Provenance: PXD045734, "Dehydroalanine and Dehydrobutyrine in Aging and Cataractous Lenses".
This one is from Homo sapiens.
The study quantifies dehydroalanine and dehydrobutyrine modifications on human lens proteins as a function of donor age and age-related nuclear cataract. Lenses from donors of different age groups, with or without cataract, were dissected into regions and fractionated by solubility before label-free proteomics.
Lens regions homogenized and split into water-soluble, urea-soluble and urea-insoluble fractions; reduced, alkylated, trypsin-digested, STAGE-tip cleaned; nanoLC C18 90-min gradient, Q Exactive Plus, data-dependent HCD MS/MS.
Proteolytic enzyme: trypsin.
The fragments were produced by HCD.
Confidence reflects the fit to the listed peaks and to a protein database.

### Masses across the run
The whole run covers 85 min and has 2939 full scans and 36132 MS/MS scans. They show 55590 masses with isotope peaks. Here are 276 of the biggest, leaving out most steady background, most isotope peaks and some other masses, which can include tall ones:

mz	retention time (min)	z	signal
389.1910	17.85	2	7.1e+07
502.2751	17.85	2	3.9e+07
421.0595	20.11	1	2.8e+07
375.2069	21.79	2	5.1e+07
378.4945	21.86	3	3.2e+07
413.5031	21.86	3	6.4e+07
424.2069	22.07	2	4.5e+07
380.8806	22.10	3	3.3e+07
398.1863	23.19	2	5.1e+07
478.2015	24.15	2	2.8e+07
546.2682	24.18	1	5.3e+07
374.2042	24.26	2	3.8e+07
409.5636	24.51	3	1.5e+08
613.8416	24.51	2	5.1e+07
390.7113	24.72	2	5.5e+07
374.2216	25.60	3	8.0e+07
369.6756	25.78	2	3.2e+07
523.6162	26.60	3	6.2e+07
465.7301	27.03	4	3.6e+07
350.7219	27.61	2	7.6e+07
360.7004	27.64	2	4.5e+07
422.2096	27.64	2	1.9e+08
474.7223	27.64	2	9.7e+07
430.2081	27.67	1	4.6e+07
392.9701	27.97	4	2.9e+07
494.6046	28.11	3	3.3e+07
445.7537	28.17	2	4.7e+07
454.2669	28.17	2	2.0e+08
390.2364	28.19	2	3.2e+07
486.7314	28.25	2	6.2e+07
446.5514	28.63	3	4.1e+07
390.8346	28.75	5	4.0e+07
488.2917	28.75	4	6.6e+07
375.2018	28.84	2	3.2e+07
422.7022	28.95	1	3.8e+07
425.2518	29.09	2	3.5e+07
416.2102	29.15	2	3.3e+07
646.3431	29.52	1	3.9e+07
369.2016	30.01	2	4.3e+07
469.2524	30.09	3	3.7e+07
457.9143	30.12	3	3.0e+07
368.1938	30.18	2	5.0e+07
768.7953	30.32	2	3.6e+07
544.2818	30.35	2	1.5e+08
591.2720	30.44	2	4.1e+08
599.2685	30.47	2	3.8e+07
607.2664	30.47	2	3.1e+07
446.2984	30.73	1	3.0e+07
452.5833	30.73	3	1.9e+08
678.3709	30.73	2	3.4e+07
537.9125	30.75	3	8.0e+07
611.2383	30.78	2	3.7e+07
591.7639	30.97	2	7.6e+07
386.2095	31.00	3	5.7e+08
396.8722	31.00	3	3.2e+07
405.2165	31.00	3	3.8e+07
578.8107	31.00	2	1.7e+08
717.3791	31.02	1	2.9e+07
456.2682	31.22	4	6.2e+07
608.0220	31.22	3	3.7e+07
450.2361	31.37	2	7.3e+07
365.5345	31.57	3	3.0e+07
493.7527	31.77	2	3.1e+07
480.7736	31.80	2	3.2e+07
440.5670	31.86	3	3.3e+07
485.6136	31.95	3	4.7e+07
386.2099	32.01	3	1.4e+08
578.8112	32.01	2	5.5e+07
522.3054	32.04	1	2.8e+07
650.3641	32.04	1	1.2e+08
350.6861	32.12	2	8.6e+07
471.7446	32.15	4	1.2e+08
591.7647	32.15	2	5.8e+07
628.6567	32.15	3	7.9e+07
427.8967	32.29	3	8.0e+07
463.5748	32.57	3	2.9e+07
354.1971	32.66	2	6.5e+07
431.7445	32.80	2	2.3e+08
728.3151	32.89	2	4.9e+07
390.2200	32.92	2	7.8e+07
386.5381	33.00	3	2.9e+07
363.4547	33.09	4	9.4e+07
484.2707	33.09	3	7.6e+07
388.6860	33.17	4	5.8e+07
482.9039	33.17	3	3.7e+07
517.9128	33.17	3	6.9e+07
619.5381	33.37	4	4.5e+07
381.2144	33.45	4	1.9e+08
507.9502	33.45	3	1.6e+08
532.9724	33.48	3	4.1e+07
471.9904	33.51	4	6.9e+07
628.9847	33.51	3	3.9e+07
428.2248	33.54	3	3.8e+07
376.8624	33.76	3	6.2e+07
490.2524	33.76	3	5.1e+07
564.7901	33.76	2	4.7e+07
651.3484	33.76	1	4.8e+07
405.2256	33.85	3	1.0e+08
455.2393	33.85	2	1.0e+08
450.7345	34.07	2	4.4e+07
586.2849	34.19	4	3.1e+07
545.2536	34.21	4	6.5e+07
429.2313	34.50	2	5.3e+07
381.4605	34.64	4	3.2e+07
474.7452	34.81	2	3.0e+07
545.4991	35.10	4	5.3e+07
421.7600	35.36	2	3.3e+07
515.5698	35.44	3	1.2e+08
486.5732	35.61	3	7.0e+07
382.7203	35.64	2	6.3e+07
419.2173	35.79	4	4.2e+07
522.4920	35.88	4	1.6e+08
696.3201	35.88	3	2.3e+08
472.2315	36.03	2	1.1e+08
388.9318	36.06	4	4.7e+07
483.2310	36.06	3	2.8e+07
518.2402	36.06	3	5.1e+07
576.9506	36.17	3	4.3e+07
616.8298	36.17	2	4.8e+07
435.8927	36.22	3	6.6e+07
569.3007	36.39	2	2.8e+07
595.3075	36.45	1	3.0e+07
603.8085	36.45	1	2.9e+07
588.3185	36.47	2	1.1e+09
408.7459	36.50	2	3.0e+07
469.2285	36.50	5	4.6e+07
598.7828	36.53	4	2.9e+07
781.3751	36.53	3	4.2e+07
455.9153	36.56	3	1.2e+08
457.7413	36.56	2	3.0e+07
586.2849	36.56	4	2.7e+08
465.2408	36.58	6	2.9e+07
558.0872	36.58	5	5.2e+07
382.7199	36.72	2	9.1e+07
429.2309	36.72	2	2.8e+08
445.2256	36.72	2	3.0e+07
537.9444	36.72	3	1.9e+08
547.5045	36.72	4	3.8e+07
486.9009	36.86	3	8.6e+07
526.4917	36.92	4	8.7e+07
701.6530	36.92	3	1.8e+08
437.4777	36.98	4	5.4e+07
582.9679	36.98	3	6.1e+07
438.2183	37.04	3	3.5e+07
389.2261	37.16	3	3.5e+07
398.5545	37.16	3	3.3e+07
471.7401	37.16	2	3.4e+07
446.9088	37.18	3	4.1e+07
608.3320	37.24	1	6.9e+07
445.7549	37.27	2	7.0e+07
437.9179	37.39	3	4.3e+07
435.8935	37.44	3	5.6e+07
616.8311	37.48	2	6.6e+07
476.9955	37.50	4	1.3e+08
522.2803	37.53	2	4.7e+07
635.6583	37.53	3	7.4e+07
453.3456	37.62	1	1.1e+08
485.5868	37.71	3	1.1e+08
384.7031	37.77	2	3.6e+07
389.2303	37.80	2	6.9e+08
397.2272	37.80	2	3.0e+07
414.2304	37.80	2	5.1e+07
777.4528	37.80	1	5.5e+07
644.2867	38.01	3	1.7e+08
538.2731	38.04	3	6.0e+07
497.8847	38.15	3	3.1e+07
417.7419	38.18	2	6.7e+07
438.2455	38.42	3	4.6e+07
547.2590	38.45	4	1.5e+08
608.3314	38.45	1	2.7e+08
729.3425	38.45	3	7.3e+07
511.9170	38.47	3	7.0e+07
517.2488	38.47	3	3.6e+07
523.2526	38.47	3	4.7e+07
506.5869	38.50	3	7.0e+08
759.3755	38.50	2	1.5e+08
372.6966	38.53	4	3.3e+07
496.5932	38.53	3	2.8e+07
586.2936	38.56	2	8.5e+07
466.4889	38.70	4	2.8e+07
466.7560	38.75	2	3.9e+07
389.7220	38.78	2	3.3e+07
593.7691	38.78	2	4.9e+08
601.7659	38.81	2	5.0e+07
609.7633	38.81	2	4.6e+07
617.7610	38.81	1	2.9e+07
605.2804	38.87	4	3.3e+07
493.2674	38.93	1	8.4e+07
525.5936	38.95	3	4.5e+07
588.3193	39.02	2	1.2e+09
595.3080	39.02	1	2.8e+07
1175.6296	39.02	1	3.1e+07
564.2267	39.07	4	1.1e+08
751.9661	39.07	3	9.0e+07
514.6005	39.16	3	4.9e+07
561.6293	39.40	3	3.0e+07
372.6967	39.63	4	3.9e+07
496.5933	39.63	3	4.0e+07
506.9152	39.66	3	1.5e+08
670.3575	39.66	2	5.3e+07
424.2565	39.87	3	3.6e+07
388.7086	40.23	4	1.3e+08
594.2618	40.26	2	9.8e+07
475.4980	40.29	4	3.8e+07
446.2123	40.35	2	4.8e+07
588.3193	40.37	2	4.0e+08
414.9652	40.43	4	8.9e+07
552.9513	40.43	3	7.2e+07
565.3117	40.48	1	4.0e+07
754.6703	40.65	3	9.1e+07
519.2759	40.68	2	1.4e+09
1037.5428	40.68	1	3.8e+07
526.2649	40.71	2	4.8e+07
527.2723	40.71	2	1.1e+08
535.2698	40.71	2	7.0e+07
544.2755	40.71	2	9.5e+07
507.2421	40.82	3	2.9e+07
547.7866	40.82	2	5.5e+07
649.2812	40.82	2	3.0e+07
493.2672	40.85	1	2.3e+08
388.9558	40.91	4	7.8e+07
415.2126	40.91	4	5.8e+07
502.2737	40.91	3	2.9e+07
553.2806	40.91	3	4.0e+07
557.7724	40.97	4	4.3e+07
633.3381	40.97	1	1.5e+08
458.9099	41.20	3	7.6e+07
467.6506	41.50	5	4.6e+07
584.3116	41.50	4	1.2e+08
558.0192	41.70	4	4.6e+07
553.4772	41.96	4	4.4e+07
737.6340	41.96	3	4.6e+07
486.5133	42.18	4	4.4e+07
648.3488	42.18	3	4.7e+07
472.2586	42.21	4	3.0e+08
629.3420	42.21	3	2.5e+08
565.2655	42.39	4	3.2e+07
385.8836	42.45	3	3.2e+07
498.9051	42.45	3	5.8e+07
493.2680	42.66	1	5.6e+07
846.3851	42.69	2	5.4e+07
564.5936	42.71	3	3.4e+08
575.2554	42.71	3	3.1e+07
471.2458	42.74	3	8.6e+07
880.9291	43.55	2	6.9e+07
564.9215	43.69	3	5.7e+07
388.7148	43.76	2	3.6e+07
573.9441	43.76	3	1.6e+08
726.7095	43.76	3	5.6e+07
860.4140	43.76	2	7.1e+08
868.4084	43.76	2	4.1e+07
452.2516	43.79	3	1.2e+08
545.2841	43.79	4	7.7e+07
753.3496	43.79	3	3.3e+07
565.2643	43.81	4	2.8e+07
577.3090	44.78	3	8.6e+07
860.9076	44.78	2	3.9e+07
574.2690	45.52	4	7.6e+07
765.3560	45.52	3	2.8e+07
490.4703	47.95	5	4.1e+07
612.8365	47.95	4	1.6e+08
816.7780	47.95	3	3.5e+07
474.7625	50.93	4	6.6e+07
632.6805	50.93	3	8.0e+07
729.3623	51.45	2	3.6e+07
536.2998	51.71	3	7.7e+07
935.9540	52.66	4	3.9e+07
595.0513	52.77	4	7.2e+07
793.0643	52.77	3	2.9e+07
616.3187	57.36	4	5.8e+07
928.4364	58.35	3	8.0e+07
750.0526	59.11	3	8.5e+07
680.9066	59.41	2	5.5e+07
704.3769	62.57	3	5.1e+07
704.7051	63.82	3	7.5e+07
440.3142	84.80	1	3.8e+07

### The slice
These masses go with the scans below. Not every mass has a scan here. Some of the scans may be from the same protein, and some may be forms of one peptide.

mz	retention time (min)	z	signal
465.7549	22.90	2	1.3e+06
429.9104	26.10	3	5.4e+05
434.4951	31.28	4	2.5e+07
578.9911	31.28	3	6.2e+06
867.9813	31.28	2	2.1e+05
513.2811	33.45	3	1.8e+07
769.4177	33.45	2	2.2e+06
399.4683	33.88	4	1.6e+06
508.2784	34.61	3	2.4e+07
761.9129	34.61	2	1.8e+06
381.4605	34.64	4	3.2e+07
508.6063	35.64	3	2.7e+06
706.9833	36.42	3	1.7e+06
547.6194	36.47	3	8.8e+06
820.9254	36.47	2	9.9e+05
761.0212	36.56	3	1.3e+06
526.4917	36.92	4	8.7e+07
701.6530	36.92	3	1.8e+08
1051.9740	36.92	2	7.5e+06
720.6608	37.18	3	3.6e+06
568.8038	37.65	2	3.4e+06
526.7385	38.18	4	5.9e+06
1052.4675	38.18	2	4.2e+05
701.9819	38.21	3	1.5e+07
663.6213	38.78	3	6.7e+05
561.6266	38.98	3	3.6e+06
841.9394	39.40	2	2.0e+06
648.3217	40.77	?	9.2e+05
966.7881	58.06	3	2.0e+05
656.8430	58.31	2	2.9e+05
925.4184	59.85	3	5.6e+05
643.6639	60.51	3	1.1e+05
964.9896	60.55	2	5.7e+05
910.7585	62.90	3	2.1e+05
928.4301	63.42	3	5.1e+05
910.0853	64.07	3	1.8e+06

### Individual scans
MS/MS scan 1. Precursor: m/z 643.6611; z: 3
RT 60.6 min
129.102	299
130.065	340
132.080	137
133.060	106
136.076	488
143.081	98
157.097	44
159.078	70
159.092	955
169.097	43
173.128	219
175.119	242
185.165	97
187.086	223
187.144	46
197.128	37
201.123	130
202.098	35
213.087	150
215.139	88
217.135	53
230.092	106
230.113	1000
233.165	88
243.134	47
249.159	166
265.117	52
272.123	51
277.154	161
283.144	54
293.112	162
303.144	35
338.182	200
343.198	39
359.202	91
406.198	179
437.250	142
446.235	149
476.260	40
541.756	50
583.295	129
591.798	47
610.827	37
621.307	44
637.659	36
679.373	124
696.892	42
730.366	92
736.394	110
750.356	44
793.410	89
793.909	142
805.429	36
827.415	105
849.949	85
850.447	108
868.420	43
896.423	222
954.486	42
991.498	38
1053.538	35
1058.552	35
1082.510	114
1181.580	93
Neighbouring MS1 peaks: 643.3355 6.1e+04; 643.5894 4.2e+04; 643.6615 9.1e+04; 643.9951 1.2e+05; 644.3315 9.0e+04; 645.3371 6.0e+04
Peptide call: SLHVLEGC(cam)WVLYELPN, probability 0.99
Interpreted peaks:
230.113 y2
159.092 immonium W
136.076 immonium Y
896.423 b8
173.128 a2
338.182 b3
406.198 internal LYE
249.159 internal LY-CO
293.112 internal YE
277.154 internal LY
213.087 y2-NH3
437.250 b4
201.123 b2
679.373 b6
1082.510 b9
736.394 b7
133.060 y1
1181.580 b10
730.366 y6-H2O
215.139 internal LE-CO
265.117 internal YE-CO
541.756 b9++
243.134 internal LE
343.198 y3
637.659 precursor-H2O+++

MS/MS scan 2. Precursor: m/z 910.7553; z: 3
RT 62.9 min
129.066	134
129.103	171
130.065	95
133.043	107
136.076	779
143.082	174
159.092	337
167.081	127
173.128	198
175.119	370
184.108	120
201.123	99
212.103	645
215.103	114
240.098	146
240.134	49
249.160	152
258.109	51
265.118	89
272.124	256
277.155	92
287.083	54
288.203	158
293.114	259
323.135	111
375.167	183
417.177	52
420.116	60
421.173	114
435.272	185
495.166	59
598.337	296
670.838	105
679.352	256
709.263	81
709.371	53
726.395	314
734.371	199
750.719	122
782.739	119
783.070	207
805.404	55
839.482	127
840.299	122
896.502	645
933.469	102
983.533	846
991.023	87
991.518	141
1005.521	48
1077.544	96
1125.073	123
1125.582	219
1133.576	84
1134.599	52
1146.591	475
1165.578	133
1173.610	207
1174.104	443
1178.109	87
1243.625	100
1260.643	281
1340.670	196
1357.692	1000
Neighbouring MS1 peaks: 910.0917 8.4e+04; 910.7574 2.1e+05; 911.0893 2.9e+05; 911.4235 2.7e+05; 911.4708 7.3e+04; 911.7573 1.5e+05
Peptide call: VDSGC(cam)W(kyn)MLYEQPNYSGLQYFLR, probability 0.85
Interpreted peaks:
1357.692 y11
983.533 y8
136.076 immonium Y
896.502 y7
212.103 internal PN
1146.591 y9
175.119 y1
159.092 immonium W
726.395 y5
598.337 y4
1260.643 y10
293.114 internal YE
679.352 y11++
734.371 y12-H2O++
1340.670 y11-NH3
435.272 y3
375.167 internal PNY
288.203 y2
249.160 internal LY-CO
240.098 internal EQ-H2O
839.482 y6
840.299 b7
184.108 internal PN-CO
215.103 b2
421.173 internal YEQ
133.043 immonium C(cam)
670.838 y11-NH3++
1243.625 y10-NH3
277.155 internal LY
265.118 internal YE-CO
709.263 b6
420.116 internal DSGC(cam)
495.166 internal SGC(cam)W(kyn)
709.371 y5-NH3
258.109 internal EQ

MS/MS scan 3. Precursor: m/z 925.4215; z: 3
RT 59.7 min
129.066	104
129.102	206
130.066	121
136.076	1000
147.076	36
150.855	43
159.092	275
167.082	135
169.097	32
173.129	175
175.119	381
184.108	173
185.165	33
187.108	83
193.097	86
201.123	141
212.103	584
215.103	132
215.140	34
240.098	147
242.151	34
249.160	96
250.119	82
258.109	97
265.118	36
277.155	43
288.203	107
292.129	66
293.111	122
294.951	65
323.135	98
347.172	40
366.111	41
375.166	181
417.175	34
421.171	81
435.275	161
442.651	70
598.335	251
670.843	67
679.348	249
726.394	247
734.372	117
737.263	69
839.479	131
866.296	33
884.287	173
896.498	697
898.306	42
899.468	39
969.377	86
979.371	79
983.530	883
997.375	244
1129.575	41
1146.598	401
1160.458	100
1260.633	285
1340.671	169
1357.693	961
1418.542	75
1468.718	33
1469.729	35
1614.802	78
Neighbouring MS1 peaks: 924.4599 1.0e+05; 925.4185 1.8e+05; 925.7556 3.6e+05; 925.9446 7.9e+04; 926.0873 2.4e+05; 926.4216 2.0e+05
Compared with scan 2, this peptide measures about 44.00 Da heavier. Recurring here: scan 2's y5, y6, y7, y8, y9, y10, y11 and y11++. Moved by the same mass: scan 2's b7 to 884.287.
Peptide call: VDSGC(cam)W(diox)M(ox)LYEQPNYSGLQYFLR, probability 0.85
Interpreted peaks:
136.076 immonium Y
1357.693 y11
983.530 y8
896.498 y7
212.103 internal PN
1146.598 y9
175.119 y1
1260.633 y10
159.092 immonium W
598.335 y4
679.348 y11++
726.394 y5
997.375 b8
375.166 internal PNY
184.108 internal PN-CO
884.287 b7
1340.671 y11-NH3
435.275 y3
240.098 internal EQ-H2O
215.103 b2
839.479 y6
293.111 internal YE
734.372 y12-H2O++
288.203 y2
258.109 internal EQ
249.160 internal LY-CO
969.377 a8
187.108 a2
421.171 internal YEQ
979.371 b8-H2O
1614.802 y13
737.263 b6
670.843 y11-NH3++
292.129 internal QY
277.155 internal LY
1129.575 y9-NH3
366.111 internal W(diox)M(ox)
265.118 internal YE-CO
1469.729 y12-NH3 M+1
242.151 internal LQ
1468.718 y12-NH3

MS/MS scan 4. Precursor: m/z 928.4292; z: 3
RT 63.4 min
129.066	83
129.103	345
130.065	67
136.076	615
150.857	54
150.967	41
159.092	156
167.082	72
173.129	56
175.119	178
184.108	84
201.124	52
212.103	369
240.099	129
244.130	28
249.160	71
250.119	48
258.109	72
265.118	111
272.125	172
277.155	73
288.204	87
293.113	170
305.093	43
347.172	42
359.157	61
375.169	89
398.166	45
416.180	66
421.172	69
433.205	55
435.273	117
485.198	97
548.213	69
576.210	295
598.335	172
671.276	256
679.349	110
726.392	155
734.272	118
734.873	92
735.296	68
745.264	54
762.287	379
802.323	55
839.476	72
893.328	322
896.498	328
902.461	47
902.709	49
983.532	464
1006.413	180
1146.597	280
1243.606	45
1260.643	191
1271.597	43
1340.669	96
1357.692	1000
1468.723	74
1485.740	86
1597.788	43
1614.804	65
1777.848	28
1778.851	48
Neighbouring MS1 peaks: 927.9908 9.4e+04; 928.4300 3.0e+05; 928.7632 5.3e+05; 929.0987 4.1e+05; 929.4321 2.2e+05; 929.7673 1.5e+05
Compared with scan 2, the neutral mass is about 53.02 Da heavier. Shared peaks include scan 2's y5, y6, y7, y8, y9, y10, y11 and y11++. Shifted by that mass: that scan's b6 to 762.287, b7 to 893.328.
Peptide call: (cam)-VDSGC(cam)WMLYEQPNYSGLQYFLR, probability 0.70
Interpreted peaks:
1357.692 y11
136.076 immonium Y
983.532 y8
762.287 b6
212.103 internal PN
129.103 a1
896.498 y7
893.328 b7
576.210 b5
1146.597 y9
1260.643 y10
1006.413 b8
175.119 y1
272.125 b2
598.335 y4
293.113 internal YE
159.092 immonium W
726.392 y5
240.099 internal EQ-H2O
435.273 y3
265.118 internal YE-CO
679.349 y11++
1340.669 y11-NH3
734.873 y12-NH3++
375.169 internal PNY
288.204 y2
1485.740 y12
184.108 internal PN-CO
1468.723 y12-NH3
277.155 internal LY
258.109 internal EQ
839.476 y6
249.160 internal LY-CO
548.213 a5
421.172 internal YEQ
416.180 b4
1614.804 y13
359.157 b3
1778.851 y14 M+1
398.166 b4-H2O
1243.606 y10-NH3
305.093 internal SGC(cam)
1777.848 y14
244.130 a2

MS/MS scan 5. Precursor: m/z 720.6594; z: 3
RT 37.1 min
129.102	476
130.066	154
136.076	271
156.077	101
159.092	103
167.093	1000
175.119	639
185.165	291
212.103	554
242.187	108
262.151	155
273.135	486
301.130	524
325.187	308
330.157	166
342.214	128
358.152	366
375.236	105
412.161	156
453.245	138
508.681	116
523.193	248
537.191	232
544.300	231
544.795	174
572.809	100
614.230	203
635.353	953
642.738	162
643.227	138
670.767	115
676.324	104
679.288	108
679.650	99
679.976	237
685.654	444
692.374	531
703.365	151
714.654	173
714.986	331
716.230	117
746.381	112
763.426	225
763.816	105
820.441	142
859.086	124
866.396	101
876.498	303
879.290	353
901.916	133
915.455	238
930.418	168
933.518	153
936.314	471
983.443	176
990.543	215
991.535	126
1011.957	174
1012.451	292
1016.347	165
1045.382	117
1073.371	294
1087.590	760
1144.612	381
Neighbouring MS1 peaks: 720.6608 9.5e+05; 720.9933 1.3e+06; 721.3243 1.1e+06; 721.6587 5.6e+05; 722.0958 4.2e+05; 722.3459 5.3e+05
Peptide call: HYEC(cam)SSDH(cam)PNLQPYLSR, probability 0.30; alternatively HYEC(cam)SSD(cam)HPNLQPYLSR, probability 0.25; alternatively H(cam)YEC(cam)SSDHPNLQPYLSR, probability 0.10
Same sequence; the site is what is uncertain.
Interpreted peaks for the leading candidate:
635.353 y5
1087.590 y9
175.119 y1
212.103 internal PN
301.130 b2
273.135 a2
879.290 b7
714.986 precursor-NH3+++
325.187 internal PNL
876.498 y7
1073.371 b8
1012.451 y16++ M+1
136.076 immonium Y
537.191 b8++
544.300 y9++
990.543 y8
1011.957 y16++
714.654 precursor-H2O+++
930.418 y15++
642.738 b10++
412.161 b3-H2O
262.151 y2
453.245 internal PNLQ
1045.382 a8
746.381 y6-NH3
375.236 y3

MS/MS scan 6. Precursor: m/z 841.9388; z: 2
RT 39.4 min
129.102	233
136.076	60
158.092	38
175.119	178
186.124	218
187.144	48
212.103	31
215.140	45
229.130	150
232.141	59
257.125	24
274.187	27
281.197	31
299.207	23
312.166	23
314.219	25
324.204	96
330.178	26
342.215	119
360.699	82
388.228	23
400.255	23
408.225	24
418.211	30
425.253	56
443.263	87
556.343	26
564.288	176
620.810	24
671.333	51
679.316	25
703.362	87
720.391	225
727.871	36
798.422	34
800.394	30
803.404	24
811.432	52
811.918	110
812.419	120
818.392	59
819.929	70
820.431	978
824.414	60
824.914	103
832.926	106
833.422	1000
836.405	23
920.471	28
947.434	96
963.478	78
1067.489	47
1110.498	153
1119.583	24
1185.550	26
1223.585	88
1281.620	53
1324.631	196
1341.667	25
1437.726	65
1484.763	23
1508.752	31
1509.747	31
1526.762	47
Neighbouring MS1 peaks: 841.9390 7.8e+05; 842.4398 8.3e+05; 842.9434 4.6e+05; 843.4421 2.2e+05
Peptide call: GK(carb)ITLYEDRGFQGR, probability 0.55; alternatively (carb)-GKITLYEDRGFQGR, probability 0.30
Same sequence; the site is what is uncertain.
Interpreted peaks for the leading candidate:
833.422 precursor-NH3++
720.391 y6
1324.631 y11-NH3
175.119 y1
564.288 y5
1110.498 y9-NH3
229.130 b2
342.215 b3
832.926 precursor-H2O++
947.434 y8-NH3
324.204 b3-H2O
1223.585 y10-NH3
703.362 y6-NH3
443.263 b4
963.478 b8
1437.726 y12-NH3
136.076 immonium Y
818.392 y7-NH3
232.141 y2
425.253 b4-H2O
671.333 y11++
187.144 internal IT-CO
215.140 internal IT
158.092 y1-NH3
727.871 y12++
1509.747 b13 M+1
212.103 b2-NH3
1508.752 b13
418.211 y7++
556.343 b5
1341.667 y11
314.219 a3
620.810 y10++
1119.583 b9

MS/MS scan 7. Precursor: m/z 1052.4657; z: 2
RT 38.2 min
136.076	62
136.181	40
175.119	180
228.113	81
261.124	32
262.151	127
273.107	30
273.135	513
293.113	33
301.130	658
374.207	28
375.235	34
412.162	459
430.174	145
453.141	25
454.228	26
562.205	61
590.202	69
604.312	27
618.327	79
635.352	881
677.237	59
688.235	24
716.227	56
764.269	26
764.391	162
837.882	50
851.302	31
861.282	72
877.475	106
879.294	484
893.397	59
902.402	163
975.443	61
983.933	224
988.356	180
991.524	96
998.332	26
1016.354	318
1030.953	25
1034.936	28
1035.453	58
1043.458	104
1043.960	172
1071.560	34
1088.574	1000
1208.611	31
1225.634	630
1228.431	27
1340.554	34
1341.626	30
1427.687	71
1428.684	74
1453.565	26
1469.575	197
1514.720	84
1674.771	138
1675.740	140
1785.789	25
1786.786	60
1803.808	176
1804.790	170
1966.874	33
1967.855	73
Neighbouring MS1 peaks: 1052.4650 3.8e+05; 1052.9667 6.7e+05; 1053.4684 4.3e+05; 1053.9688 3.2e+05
Peptide call: HYEC(cam)SSDHPNLQ(deam)PYLSR, probability 0.99
Interpreted peaks:
1088.574 y9
635.352 y5
301.130 b2
1225.634 y10
273.135 a2
879.294 b7
412.162 b3-H2O
1016.354 b8
983.933 y16++
1469.575 b12
175.119 y1
988.356 a8
1803.808 y15
1043.960 precursor-NH3++
902.402 y15++
764.391 y6
430.174 b3
1674.771 y14
262.151 y2
877.475 y7
1043.458 precursor-H2O++
991.524 y8
1514.720 y13
618.327 y5-NH3
1428.684 y12 M+1
861.282 b7-H2O
1427.687 y12
590.202 b4
136.076 immonium Y
562.205 a4
1786.786 y15-NH3
677.237 b5
893.397 y15-H2O++
837.882 y14++
1071.560 y9-NH3
375.235 y3
293.113 internal YE
1966.874 y16
261.124 internal PY
1208.611 y10-NH3
851.302 a7
374.207 internal PYL
604.312 y10-H2O++
764.269 b6
998.332 b8-H2O
454.228 internal PNLQ(deam)
1785.789 y15-H2O
453.141 internal YEC(cam)

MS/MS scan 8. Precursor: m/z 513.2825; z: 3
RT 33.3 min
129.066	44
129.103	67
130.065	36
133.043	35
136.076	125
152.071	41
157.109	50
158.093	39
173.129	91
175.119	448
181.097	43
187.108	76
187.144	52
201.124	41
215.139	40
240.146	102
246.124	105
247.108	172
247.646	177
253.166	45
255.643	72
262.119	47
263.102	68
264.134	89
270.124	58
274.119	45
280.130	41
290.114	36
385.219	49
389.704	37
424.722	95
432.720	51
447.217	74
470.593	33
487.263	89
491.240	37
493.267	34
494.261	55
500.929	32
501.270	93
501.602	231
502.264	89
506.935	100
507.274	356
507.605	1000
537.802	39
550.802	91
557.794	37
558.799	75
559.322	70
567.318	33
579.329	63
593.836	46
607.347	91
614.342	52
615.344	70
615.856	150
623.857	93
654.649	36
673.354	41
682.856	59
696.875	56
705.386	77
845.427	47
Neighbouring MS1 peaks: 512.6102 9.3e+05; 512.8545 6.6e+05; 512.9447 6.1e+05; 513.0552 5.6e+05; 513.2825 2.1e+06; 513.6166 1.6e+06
Peptide call: QYLLRP(ox)QEYRR, probability 0.65
Interpreted peaks:
507.605 precursor-NH3+++
175.119 y1
507.274 precursor-H2O+++
247.646 y3++
136.076 immonium Y
501.270 b4-NH3
623.857 y9++
502.264 y7-NH3++
264.134 a2
705.386 y10++
558.799 y8-NH3++
615.344 y9-NH3++
696.875 y10-NH3++
432.720 y6++
157.109 y1-H2O
385.219 b6-H2O++
274.119 b2-H2O
673.354 b10-H2O++
158.093 y1-NH3
567.318 y8++
470.593 y10+++

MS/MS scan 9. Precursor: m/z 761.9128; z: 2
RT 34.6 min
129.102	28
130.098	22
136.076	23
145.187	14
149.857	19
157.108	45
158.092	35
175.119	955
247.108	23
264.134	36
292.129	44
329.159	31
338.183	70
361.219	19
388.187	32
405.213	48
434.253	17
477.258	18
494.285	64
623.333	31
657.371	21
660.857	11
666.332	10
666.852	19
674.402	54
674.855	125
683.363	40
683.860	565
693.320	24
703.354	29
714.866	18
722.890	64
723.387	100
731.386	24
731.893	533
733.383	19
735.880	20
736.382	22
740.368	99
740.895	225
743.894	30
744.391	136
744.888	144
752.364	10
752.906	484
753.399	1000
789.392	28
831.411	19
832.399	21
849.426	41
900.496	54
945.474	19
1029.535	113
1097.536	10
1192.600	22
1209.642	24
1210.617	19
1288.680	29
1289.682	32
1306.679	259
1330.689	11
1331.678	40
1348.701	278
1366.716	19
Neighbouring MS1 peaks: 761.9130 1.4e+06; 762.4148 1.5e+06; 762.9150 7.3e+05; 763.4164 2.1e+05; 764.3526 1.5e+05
Peptide call: QYLLRPQ(deam)EYRR, probability 0.98
Interpreted peaks:
753.399 precursor-NH3++
175.119 y1
752.906 precursor-H2O++
1348.701 b10
674.855 b10++
1029.535 b8
494.285 y3
900.496 b7
674.402 b5
405.213 b3
157.108 y1-H2O
292.129 b2
849.426 y6
1331.678 b10-NH3
264.134 a2
158.092 y1-NH3
388.187 b3-NH3
623.333 y4
136.076 immonium Y
1192.600 b9
832.399 y6-NH3
657.371 b5-NH3
831.411 y6-H2O
477.258 y3-NH3
1330.689 b10-H2O
752.364 y5

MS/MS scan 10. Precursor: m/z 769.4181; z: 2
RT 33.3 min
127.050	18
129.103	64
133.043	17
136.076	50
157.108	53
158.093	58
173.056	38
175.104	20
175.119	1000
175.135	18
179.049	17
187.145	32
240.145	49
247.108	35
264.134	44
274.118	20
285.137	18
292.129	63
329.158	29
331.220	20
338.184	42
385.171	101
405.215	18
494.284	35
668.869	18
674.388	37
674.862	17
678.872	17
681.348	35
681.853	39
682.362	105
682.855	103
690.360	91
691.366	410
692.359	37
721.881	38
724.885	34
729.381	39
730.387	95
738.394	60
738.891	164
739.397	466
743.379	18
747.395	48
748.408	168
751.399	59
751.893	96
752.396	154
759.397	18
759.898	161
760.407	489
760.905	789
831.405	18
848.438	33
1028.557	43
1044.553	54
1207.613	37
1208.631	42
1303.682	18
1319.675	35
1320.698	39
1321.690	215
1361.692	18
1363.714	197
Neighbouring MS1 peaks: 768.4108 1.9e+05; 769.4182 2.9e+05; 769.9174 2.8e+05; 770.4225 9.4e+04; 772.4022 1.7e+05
Peptide call: QYLLRP(ox)QEYRR, probability 0.35
Interpreted peaks:
175.119 y1
760.905 precursor-NH3++
760.407 precursor-H2O++
1363.714 b10
682.362 b10++
292.129 b2
158.093 y1-NH3
1044.553 b8
157.108 y1-H2O
136.076 immonium Y
264.134 a2
1207.613 b9
494.284 y3
331.220 y2
274.118 b2-H2O
405.215 b3

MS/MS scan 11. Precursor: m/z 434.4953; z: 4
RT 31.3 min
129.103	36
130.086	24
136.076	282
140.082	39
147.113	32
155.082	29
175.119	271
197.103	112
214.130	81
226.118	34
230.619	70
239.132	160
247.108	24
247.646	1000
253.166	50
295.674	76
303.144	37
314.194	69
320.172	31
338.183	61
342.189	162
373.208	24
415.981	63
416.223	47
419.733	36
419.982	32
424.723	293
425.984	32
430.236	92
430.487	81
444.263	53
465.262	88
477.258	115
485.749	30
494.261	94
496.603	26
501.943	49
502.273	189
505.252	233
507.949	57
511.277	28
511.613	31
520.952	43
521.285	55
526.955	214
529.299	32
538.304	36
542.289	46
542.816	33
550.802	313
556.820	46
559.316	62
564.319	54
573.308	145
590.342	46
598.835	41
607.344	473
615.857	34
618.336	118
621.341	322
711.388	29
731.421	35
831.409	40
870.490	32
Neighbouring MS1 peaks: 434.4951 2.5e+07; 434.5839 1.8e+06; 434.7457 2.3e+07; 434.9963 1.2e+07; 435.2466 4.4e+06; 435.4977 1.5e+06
Peptide call: GRQYLLRPQEYRR, probability 0.99
Interpreted peaks:
247.646 y3++
607.344 y9-NH3++
621.341 b10++
550.802 y8-NH3++
424.723 y6++
136.076 immonium Y
175.119 y1
505.252 b4
342.189 b3
239.132 y3-NH3++
618.336 b5
477.258 y3-NH3
197.103 b2-NH3
494.261 y7-NH3++
430.236 precursor-NH3++++
465.262 y10+++
430.487 precursor-NH3++++ M+1
214.130 b2
314.194 a3
559.316 y8++
507.949 y11+++
521.285 b12+++ M+1
444.263 b7++
590.342 a5
556.820 b9++
520.952 b12+++
831.409 y6-NH3
731.421 b6
615.857 y9++
226.118 internal PQ
870.490 b7-NH3
320.172 internal YR
373.208 y8+++

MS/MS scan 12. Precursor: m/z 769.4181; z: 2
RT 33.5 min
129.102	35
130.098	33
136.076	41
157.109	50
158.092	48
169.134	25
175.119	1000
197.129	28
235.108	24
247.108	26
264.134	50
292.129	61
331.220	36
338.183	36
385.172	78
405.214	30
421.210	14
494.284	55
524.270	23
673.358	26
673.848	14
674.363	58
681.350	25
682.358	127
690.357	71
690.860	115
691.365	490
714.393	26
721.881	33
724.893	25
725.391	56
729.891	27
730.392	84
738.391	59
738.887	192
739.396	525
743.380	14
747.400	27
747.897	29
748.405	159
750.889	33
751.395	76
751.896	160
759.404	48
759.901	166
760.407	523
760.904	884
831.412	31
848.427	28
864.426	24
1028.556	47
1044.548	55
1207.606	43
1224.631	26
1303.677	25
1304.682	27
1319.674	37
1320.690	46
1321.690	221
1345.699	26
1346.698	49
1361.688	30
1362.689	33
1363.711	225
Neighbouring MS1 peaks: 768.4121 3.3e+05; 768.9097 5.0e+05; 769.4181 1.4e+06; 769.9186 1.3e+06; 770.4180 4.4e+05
Peptide call: no confident match

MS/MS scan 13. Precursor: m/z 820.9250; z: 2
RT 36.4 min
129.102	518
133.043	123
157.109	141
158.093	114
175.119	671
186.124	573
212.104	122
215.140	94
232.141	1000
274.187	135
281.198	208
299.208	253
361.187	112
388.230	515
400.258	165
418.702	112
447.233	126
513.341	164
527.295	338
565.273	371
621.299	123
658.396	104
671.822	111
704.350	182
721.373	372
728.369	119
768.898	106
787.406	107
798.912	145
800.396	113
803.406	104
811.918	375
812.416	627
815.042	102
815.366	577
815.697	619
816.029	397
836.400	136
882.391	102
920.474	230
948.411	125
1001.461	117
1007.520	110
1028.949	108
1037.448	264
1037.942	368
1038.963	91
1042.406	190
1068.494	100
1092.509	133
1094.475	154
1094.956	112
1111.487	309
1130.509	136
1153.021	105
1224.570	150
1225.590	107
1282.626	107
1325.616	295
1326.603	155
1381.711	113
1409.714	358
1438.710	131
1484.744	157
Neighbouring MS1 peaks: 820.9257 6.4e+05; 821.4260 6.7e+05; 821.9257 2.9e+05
Peptide call: GKITLYEDRGFQ(deam)GR, probability 0.98
Interpreted peaks:
232.141 y2
175.119 y1
812.416 precursor-NH3++
186.124 b2
811.918 precursor-H2O++
721.373 y6
565.273 y5
1409.714 b12
1111.487 y9-NH3
1325.616 y11-NH3
299.208 b3
920.474 b8
281.198 b3-H2O
704.350 y6-NH3
400.258 b4
513.341 b5
1224.570 y10-NH3
157.109 y1-H2O
836.400 y7
1438.710 y12-NH3
948.411 y8-NH3
621.299 y10++
728.369 y12++
158.093 y1-NH3
1381.711 a12
418.702 y7++
361.187 y3
671.822 y11++
658.396 b6-H2O
215.140 internal IT

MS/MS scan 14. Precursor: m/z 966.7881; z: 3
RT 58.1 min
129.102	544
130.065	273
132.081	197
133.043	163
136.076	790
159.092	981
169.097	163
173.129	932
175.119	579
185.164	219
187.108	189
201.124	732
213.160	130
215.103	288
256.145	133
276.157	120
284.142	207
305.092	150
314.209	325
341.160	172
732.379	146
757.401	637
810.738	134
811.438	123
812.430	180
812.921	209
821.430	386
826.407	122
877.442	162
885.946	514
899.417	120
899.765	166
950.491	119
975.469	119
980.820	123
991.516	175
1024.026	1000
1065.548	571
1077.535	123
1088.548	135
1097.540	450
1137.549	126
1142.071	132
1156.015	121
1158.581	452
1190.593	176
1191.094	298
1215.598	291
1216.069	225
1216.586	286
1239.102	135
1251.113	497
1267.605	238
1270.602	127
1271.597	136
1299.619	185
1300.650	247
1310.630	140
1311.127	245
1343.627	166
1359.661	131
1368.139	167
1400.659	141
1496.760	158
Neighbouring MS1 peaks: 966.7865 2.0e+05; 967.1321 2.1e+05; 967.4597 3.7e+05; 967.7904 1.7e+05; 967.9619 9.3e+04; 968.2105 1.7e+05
Peptide call: VDSGC(cam)WM(ox)LYEQPNYSGLQYFLRR, probability 0.40
Interpreted peaks:
1024.026 y16++
159.092 immonium W
136.076 immonium Y
757.401 y12++
175.119 y1
1065.548 y17-CH4SO++
885.946 y14++
1158.581 y18-CH4SO++
1097.540 y17++
821.430 y13++
1191.094 y18++ M+1
215.103 b2
812.921 y13-NH3++
187.108 a2
812.430 y13-H2O++
1190.593 y18++
133.043 immonium C(cam)
877.442 y14-NH3++
1496.760 y12-NH3
305.092 internal SGC(cam)
1088.548 y17-H2O++
1270.602 y19++

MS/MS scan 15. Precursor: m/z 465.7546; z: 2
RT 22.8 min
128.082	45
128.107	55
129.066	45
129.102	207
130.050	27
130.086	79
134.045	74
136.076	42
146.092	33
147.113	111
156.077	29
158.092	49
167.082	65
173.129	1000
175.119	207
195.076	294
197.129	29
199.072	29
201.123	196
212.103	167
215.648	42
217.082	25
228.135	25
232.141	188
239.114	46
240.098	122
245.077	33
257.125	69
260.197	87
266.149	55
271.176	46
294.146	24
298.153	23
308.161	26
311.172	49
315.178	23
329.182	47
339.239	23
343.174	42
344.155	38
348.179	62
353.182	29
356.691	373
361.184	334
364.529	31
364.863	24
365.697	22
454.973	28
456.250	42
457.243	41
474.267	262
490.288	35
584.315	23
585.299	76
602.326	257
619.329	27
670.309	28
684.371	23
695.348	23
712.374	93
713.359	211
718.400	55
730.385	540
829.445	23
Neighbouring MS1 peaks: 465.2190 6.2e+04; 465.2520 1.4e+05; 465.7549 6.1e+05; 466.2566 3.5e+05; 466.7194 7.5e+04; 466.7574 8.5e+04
Peptide call: TVQQLEGR, probability 0.99
Interpreted peaks:
173.129 a2
730.385 y6
356.691 y6-H2O++
361.184 y3
474.267 y4
602.326 y5
713.359 y6-NH3
175.119 y1
201.123 b2
232.141 y2
712.374 y6-H2O
585.299 y5-NH3
257.125 internal QQ
158.092 y1-NH3
311.172 b3-H2O
329.182 b3
343.174 y3-H2O
457.243 b4
344.155 y3-NH3
228.135 internal VQ
829.445 y7
584.315 y5-H2O
365.697 y6++

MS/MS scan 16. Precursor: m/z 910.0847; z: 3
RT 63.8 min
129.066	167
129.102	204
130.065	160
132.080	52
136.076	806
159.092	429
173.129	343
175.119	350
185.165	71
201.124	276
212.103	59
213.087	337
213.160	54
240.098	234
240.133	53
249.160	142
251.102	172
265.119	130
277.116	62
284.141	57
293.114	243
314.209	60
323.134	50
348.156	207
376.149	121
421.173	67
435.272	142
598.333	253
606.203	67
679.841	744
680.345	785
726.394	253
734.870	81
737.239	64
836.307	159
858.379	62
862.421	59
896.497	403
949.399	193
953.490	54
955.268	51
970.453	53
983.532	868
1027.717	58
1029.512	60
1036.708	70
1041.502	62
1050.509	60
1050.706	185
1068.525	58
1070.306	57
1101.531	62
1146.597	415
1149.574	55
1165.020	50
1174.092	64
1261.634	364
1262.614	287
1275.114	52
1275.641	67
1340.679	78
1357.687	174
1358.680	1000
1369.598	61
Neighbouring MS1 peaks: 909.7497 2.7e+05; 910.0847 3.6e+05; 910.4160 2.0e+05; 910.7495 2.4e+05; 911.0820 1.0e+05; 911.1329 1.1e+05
Peptide call: VDSGC(cam)WMLYEQPN(deam)YSGLQYFLR with an M+1 precursor, probability 0.90
Interpreted peaks:
1358.680 y11
983.532 y8
136.076 immonium Y
680.345 y11++ M+1
679.841 y11++
159.092 immonium W
1146.597 y9
896.497 y7
175.119 y1
213.087 internal PN(deam)
726.394 y5
598.333 y4
293.114 internal YE
949.399 b8
251.102 internal YS
836.307 b7
435.272 y3
265.119 internal YE-CO
376.149 internal PN(deam)Y
734.870 y12-H2O++
421.173 internal YEQ

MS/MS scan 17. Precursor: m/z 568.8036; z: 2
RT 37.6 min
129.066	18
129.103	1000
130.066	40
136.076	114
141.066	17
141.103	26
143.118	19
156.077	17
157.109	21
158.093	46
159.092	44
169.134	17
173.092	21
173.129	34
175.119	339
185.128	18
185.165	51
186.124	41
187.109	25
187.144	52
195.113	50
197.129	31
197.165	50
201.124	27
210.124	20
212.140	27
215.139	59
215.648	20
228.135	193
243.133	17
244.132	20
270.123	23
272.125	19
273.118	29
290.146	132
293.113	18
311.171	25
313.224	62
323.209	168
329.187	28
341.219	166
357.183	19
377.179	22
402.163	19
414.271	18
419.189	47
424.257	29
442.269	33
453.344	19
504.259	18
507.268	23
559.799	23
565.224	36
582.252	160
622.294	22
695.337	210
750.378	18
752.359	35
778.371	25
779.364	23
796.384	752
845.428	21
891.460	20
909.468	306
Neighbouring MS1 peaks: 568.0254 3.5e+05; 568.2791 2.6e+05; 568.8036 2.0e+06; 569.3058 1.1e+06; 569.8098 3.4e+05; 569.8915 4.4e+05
Peptide call: (ac)-GKITLYEDR, probability 0.98
Interpreted peaks:
796.384 y6
175.119 y1
909.468 y7
695.337 y5
228.135 b2
323.209 b3-H2O
341.219 b3
582.252 y4
290.146 y2
136.076 immonium Y
313.224 a3
215.139 internal IT
187.144 internal IT-CO
419.189 y3
158.093 y1-NH3
565.224 y4-NH3
442.269 b4
197.129 internal IT-H2O
424.257 b4-H2O
273.118 y2-NH3
778.371 y6-H2O
779.364 y6-NH3
559.799 precursor-H2O++
157.109 y1-H2O
891.460 y7-H2O
210.124 b2-H2O
402.163 y3-NH3
414.271 a4
293.113 internal YE

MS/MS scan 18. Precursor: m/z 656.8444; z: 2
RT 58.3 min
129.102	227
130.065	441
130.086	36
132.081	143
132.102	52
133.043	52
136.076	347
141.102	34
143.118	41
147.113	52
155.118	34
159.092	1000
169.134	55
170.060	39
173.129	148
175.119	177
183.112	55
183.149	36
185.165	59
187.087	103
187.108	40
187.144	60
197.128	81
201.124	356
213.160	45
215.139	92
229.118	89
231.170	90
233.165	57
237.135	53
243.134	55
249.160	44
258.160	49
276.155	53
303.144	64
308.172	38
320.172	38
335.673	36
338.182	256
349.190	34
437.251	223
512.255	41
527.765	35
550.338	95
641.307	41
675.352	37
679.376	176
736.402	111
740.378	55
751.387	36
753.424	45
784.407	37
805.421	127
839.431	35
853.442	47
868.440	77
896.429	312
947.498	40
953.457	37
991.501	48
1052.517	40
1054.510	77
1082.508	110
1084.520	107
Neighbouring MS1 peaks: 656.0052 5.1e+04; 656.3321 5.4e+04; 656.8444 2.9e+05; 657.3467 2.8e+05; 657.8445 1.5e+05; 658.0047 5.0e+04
Relative to scan 1, this peptide measures about 616.29 Da lighter. Shared peaks include that scan's b2, b3, b4, b6, b7, b8 and b9.
Peptide call: SLHVLEGC(cam)WVL, probability 0.99
Interpreted peaks:
159.092 immonium W
201.124 b2
896.429 b8
338.182 b3
437.251 b4
679.376 b6
173.129 a2
736.402 b7
1082.508 b9
550.338 b5
215.139 internal LE-CO
231.170 y2
1054.510 a9
868.440 a8
183.112 b2-H2O
243.134 internal LE
237.135 internal HV
132.102 y1
133.043 immonium C(cam)
213.160 y2-H2O
320.172 b3-H2O

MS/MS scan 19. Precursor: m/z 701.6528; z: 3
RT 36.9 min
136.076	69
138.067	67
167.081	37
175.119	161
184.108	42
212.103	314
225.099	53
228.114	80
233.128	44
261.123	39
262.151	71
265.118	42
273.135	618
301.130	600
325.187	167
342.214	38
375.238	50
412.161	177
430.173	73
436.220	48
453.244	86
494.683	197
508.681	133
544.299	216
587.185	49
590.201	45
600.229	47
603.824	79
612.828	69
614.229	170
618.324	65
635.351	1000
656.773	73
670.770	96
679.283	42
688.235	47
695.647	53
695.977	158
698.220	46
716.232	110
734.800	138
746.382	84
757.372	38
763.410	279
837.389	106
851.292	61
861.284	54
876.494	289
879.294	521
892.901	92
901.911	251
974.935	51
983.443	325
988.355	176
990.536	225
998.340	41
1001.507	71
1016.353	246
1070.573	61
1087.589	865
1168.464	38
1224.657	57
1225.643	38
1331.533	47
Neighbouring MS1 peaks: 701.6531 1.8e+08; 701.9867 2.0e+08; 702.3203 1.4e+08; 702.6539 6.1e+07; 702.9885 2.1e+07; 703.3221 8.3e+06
Relative to scan 7, the neutral mass is about 0.98 Da lighter. Recurring here: scan 7's b3, b4, b7, b8, y1, y2, y3 and y5. Shifted by that mass: scan 7's y6 to 763.410, y7 to 876.494, y8 to 990.536, y9 to 1087.589, y10 to 1224.657.
Peptide call: HYEC(cam)SSDHPNLQPYLSR, probability 0.99
Interpreted peaks:
635.351 y5
1087.589 y9
273.135 a2
301.130 b2
879.294 b7
983.443 y16++
212.103 internal PN
876.494 y7
763.410 y6
901.911 y15++
1016.353 b8
990.536 y8
544.299 y9++
412.161 b3-H2O
988.355 a8
614.229 b10++
325.187 internal PNL
175.119 y1
695.977 precursor-NH3+++
734.800 b12++
508.681 b8++
837.389 y14++
670.770 b11++
892.901 y15-H2O++
453.244 internal PNLQ
746.382 y6-NH3
603.824 y10-H2O++
430.173 b3
262.151 y2
136.076 immonium Y
612.828 y10++
618.324 y5-NH3
1070.573 y9-NH3
1224.657 y10
861.284 b7-H2O
695.647 precursor-H2O+++
974.935 y16-NH3++
375.238 y3
590.201 b4
233.128 internal PY-CO
184.108 internal PN-CO
998.340 b8-H2O
261.123 internal PY
757.372 y13++

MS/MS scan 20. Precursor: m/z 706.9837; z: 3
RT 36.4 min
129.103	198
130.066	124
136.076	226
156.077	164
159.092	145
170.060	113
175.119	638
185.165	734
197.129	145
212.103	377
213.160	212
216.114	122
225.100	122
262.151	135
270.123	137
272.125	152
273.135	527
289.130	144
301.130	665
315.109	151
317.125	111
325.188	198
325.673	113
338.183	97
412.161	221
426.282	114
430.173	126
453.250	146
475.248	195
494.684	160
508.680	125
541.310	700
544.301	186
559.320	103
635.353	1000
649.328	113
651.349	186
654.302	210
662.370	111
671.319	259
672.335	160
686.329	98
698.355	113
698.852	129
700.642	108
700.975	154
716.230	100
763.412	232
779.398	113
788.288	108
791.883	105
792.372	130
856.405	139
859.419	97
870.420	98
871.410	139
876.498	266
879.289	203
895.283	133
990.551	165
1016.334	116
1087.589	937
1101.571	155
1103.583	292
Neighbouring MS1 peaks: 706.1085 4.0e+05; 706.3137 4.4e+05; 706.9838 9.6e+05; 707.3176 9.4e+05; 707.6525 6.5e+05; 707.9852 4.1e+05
Peptide call: unidentified

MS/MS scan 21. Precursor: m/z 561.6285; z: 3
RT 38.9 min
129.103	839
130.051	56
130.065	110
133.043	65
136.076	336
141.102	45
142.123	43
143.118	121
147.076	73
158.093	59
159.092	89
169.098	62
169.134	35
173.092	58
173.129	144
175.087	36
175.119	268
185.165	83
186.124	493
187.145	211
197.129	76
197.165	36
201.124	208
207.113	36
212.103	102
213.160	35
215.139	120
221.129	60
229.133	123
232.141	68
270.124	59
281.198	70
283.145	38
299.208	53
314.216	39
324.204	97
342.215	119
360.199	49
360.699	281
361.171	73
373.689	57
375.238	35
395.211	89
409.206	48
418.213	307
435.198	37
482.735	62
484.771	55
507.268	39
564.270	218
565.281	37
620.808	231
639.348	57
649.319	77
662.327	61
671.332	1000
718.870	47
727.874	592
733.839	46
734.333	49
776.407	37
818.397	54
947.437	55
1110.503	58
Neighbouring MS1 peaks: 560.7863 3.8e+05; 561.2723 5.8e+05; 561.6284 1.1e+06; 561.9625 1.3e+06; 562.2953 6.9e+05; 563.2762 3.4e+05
Peptide call: GK(carb)ITLYEDRGFQGR, probability 0.60; alternatively (carb)-GKITLYEDRGFQGR, probability 0.25
Same sequence; the site is what is uncertain.
Interpreted peaks for the leading candidate:
671.332 y11++
727.874 y12++
136.076 immonium Y
418.213 y7++
360.699 y6++
175.119 y1
620.808 y10++
564.270 y9++
187.145 internal IT-CO
229.133 b2
215.139 internal IT
342.215 b3
212.103 b2-NH3
324.204 b3-H2O
197.129 internal IT-H2O
232.141 y2
482.735 y8++
158.093 y1-NH3
1110.503 y9-NH3
947.437 y8-NH3
818.397 y7-NH3
360.199 y3
409.206 y7-H2O++
718.870 y12-H2O++
314.216 a3
507.268 y4

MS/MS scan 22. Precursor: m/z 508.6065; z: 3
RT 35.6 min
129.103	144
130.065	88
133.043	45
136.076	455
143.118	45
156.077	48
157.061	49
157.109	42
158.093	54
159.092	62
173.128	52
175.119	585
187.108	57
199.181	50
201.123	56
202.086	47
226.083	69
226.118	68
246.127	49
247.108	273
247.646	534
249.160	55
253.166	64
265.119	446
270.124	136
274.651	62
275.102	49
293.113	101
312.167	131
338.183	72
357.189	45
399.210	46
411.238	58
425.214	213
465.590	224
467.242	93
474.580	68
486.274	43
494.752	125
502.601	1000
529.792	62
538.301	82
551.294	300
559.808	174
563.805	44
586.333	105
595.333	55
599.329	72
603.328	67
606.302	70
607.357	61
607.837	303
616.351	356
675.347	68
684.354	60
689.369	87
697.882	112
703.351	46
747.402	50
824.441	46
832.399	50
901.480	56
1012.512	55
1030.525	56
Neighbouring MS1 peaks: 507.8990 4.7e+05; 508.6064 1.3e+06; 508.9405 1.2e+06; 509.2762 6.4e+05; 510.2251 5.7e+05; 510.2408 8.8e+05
Relative to scan 9, the neutral mass is about 0.99 Da heavier. The peaks in common include scan 9's y1. Moved by the same mass, divided by the ion's charge: scan 9's b2 to 293.113, b7 to 901.480, b8 to 1030.525, b10++ to 675.347.
Peptide call: Q(deam)YLLRPQ(deam)EYRR, probability 0.99
Interpreted peaks:
502.601 precursor-H2O+++
175.119 y1
247.646 y3++
136.076 immonium Y
265.119 a2
616.351 y9++
607.837 y9-NH3++
551.294 y8-NH3++
465.590 y10+++
425.214 y6++
559.808 y8++
312.167 y4++
494.752 y7-NH3++
697.882 y10++
293.113 b2
689.369 y10-NH3++
606.302 y4-NH3
675.347 b10++
411.238 y9+++
901.480 b7
1030.525 b8
1012.512 b8-H2O
158.093 y1-NH3
832.399 y6-NH3
275.102 b2-H2O
157.109 y1-H2O

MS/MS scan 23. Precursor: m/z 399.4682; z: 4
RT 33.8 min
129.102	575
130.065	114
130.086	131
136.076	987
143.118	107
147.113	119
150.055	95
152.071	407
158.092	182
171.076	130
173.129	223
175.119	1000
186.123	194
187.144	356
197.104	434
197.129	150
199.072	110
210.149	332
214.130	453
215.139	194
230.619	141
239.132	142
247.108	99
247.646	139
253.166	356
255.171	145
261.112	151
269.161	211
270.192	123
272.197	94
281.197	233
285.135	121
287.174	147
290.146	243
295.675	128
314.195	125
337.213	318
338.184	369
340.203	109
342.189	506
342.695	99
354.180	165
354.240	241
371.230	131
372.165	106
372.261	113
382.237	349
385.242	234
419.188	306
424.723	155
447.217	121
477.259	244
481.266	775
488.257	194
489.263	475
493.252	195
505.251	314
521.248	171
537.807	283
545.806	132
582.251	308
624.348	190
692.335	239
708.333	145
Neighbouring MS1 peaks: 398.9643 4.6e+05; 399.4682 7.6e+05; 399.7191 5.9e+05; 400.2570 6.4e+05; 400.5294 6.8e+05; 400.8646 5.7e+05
Compared with scan 11, the neutral mass is about 140.11 Da lighter. The peaks in common include scan 11's b2, b3, b4 and y1. Shifted by that mass, divided by the ion's charge: that scan's y8++ to 489.263 (y7++ here), y9++ to 545.806 (y8++ here).
Peptide call: GRQYLLRP(ox)QEYR, probability 0.55
Interpreted peaks:
175.119 y1
136.076 immonium Y
342.189 b3
489.263 y7++
214.130 b2
197.104 b2-NH3
338.184 y2
505.251 b4
477.259 a4
158.092 y1-NH3
708.333 y5
545.806 y8++
314.195 a3

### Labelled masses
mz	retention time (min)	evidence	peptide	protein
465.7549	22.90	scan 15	TVQQLEGR	FABP5
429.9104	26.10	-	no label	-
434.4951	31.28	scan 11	GRQYLLRPQEYRR	CRYGC
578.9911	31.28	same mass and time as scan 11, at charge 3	GRQYLLRPQEYRR	CRYGC
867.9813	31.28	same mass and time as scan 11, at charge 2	GRQYLLRPQEYRR	CRYGC
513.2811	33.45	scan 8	QYLLRP(ox)QEYRR (uncertain)	CRYGC, if the peptide is right
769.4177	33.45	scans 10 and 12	QYLLRP(ox)QEYRR (only a guess)	CRYGC, if the peptide is right
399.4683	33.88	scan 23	GRQYLLRP(ox)QEYR (uncertain)	CRYGC, if the peptide is right
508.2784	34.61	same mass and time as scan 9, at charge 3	QYLLRPQ(deam)EYRR	CRYGC
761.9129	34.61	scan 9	QYLLRPQ(deam)EYRR	CRYGC
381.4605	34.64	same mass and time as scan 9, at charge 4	QYLLRPQ(deam)EYRR	CRYGC
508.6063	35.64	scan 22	Q(deam)YLLRPQ(deam)EYRR	CRYGC
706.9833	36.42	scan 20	no label	-
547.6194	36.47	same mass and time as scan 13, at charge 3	GKITLYEDRGFQ(deam)GR	CRYGD
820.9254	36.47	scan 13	GKITLYEDRGFQ(deam)GR	CRYGD
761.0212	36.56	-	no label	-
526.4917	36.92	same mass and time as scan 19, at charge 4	HYEC(cam)SSDHPNLQPYLSR	CRYGD
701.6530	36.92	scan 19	HYEC(cam)SSDHPNLQPYLSR	CRYGD
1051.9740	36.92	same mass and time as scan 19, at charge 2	HYEC(cam)SSDHPNLQPYLSR	CRYGD
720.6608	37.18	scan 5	HYEC(cam)SSDH(cam)PNLQPYLSR (only a guess)	CRYGD, if the peptide is right
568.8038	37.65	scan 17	(ac)-GKITLYEDR	CRYGD
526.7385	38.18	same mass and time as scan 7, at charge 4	HYEC(cam)SSDHPNLQ(deam)PYLSR	CRYGD
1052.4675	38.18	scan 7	HYEC(cam)SSDHPNLQ(deam)PYLSR	CRYGD
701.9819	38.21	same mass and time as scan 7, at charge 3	HYEC(cam)SSDHPNLQ(deam)PYLSR	CRYGD
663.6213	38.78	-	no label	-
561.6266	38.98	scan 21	GK(carb)ITLYEDRGFQGR (site uncertain)	CRYGD
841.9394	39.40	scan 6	GK(carb)ITLYEDRGFQGR (site uncertain)	CRYGD
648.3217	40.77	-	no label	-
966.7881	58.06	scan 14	VDSGC(cam)WM(ox)LYEQPNYSGLQYFLRR (only a guess)	CRYGD, if the peptide is right
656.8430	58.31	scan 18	SLHVLEGC(cam)WVL	CRYGC (or a close relative)
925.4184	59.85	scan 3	VDSGC(cam)W(diox)M(ox)LYEQPNYSGLQYFLR	CRYGD
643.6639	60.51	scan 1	SLHVLEGC(cam)WVLYELPN	CRYGC
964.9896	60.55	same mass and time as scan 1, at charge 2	SLHVLEGC(cam)WVLYELPN	CRYGC
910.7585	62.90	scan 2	VDSGC(cam)W(kyn)MLYEQPNYSGLQYFLR	CRYGD
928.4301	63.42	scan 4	(cam)-VDSGC(cam)WMLYEQPNYSGLQYFLR (uncertain)	CRYGD, if the peptide is right
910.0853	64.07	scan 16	VDSGC(cam)WMLYEQPN(deam)YSGLQYFLR with an M+1 precursor	CRYGD

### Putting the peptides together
- Scans 1, 9, 11, 18 and 22: 4 peptides of Gamma-crystallin C (CRYGC, P07315). These scans cover residues 123-138 and 141-153 of its 174 residues. 1 of the peptides could also come from a close relative. Scans 8, 10 and 23 may belong here too.
- Scans 2, 3, 6, 7, 13, 16, 17, 19 and 21: 4 peptides of Gamma-crystallin D (CRYGD, P07320). These scans cover residues 2-32 and 38-59 of its 174 residues. Scans 4, 5 and 14 may belong here too.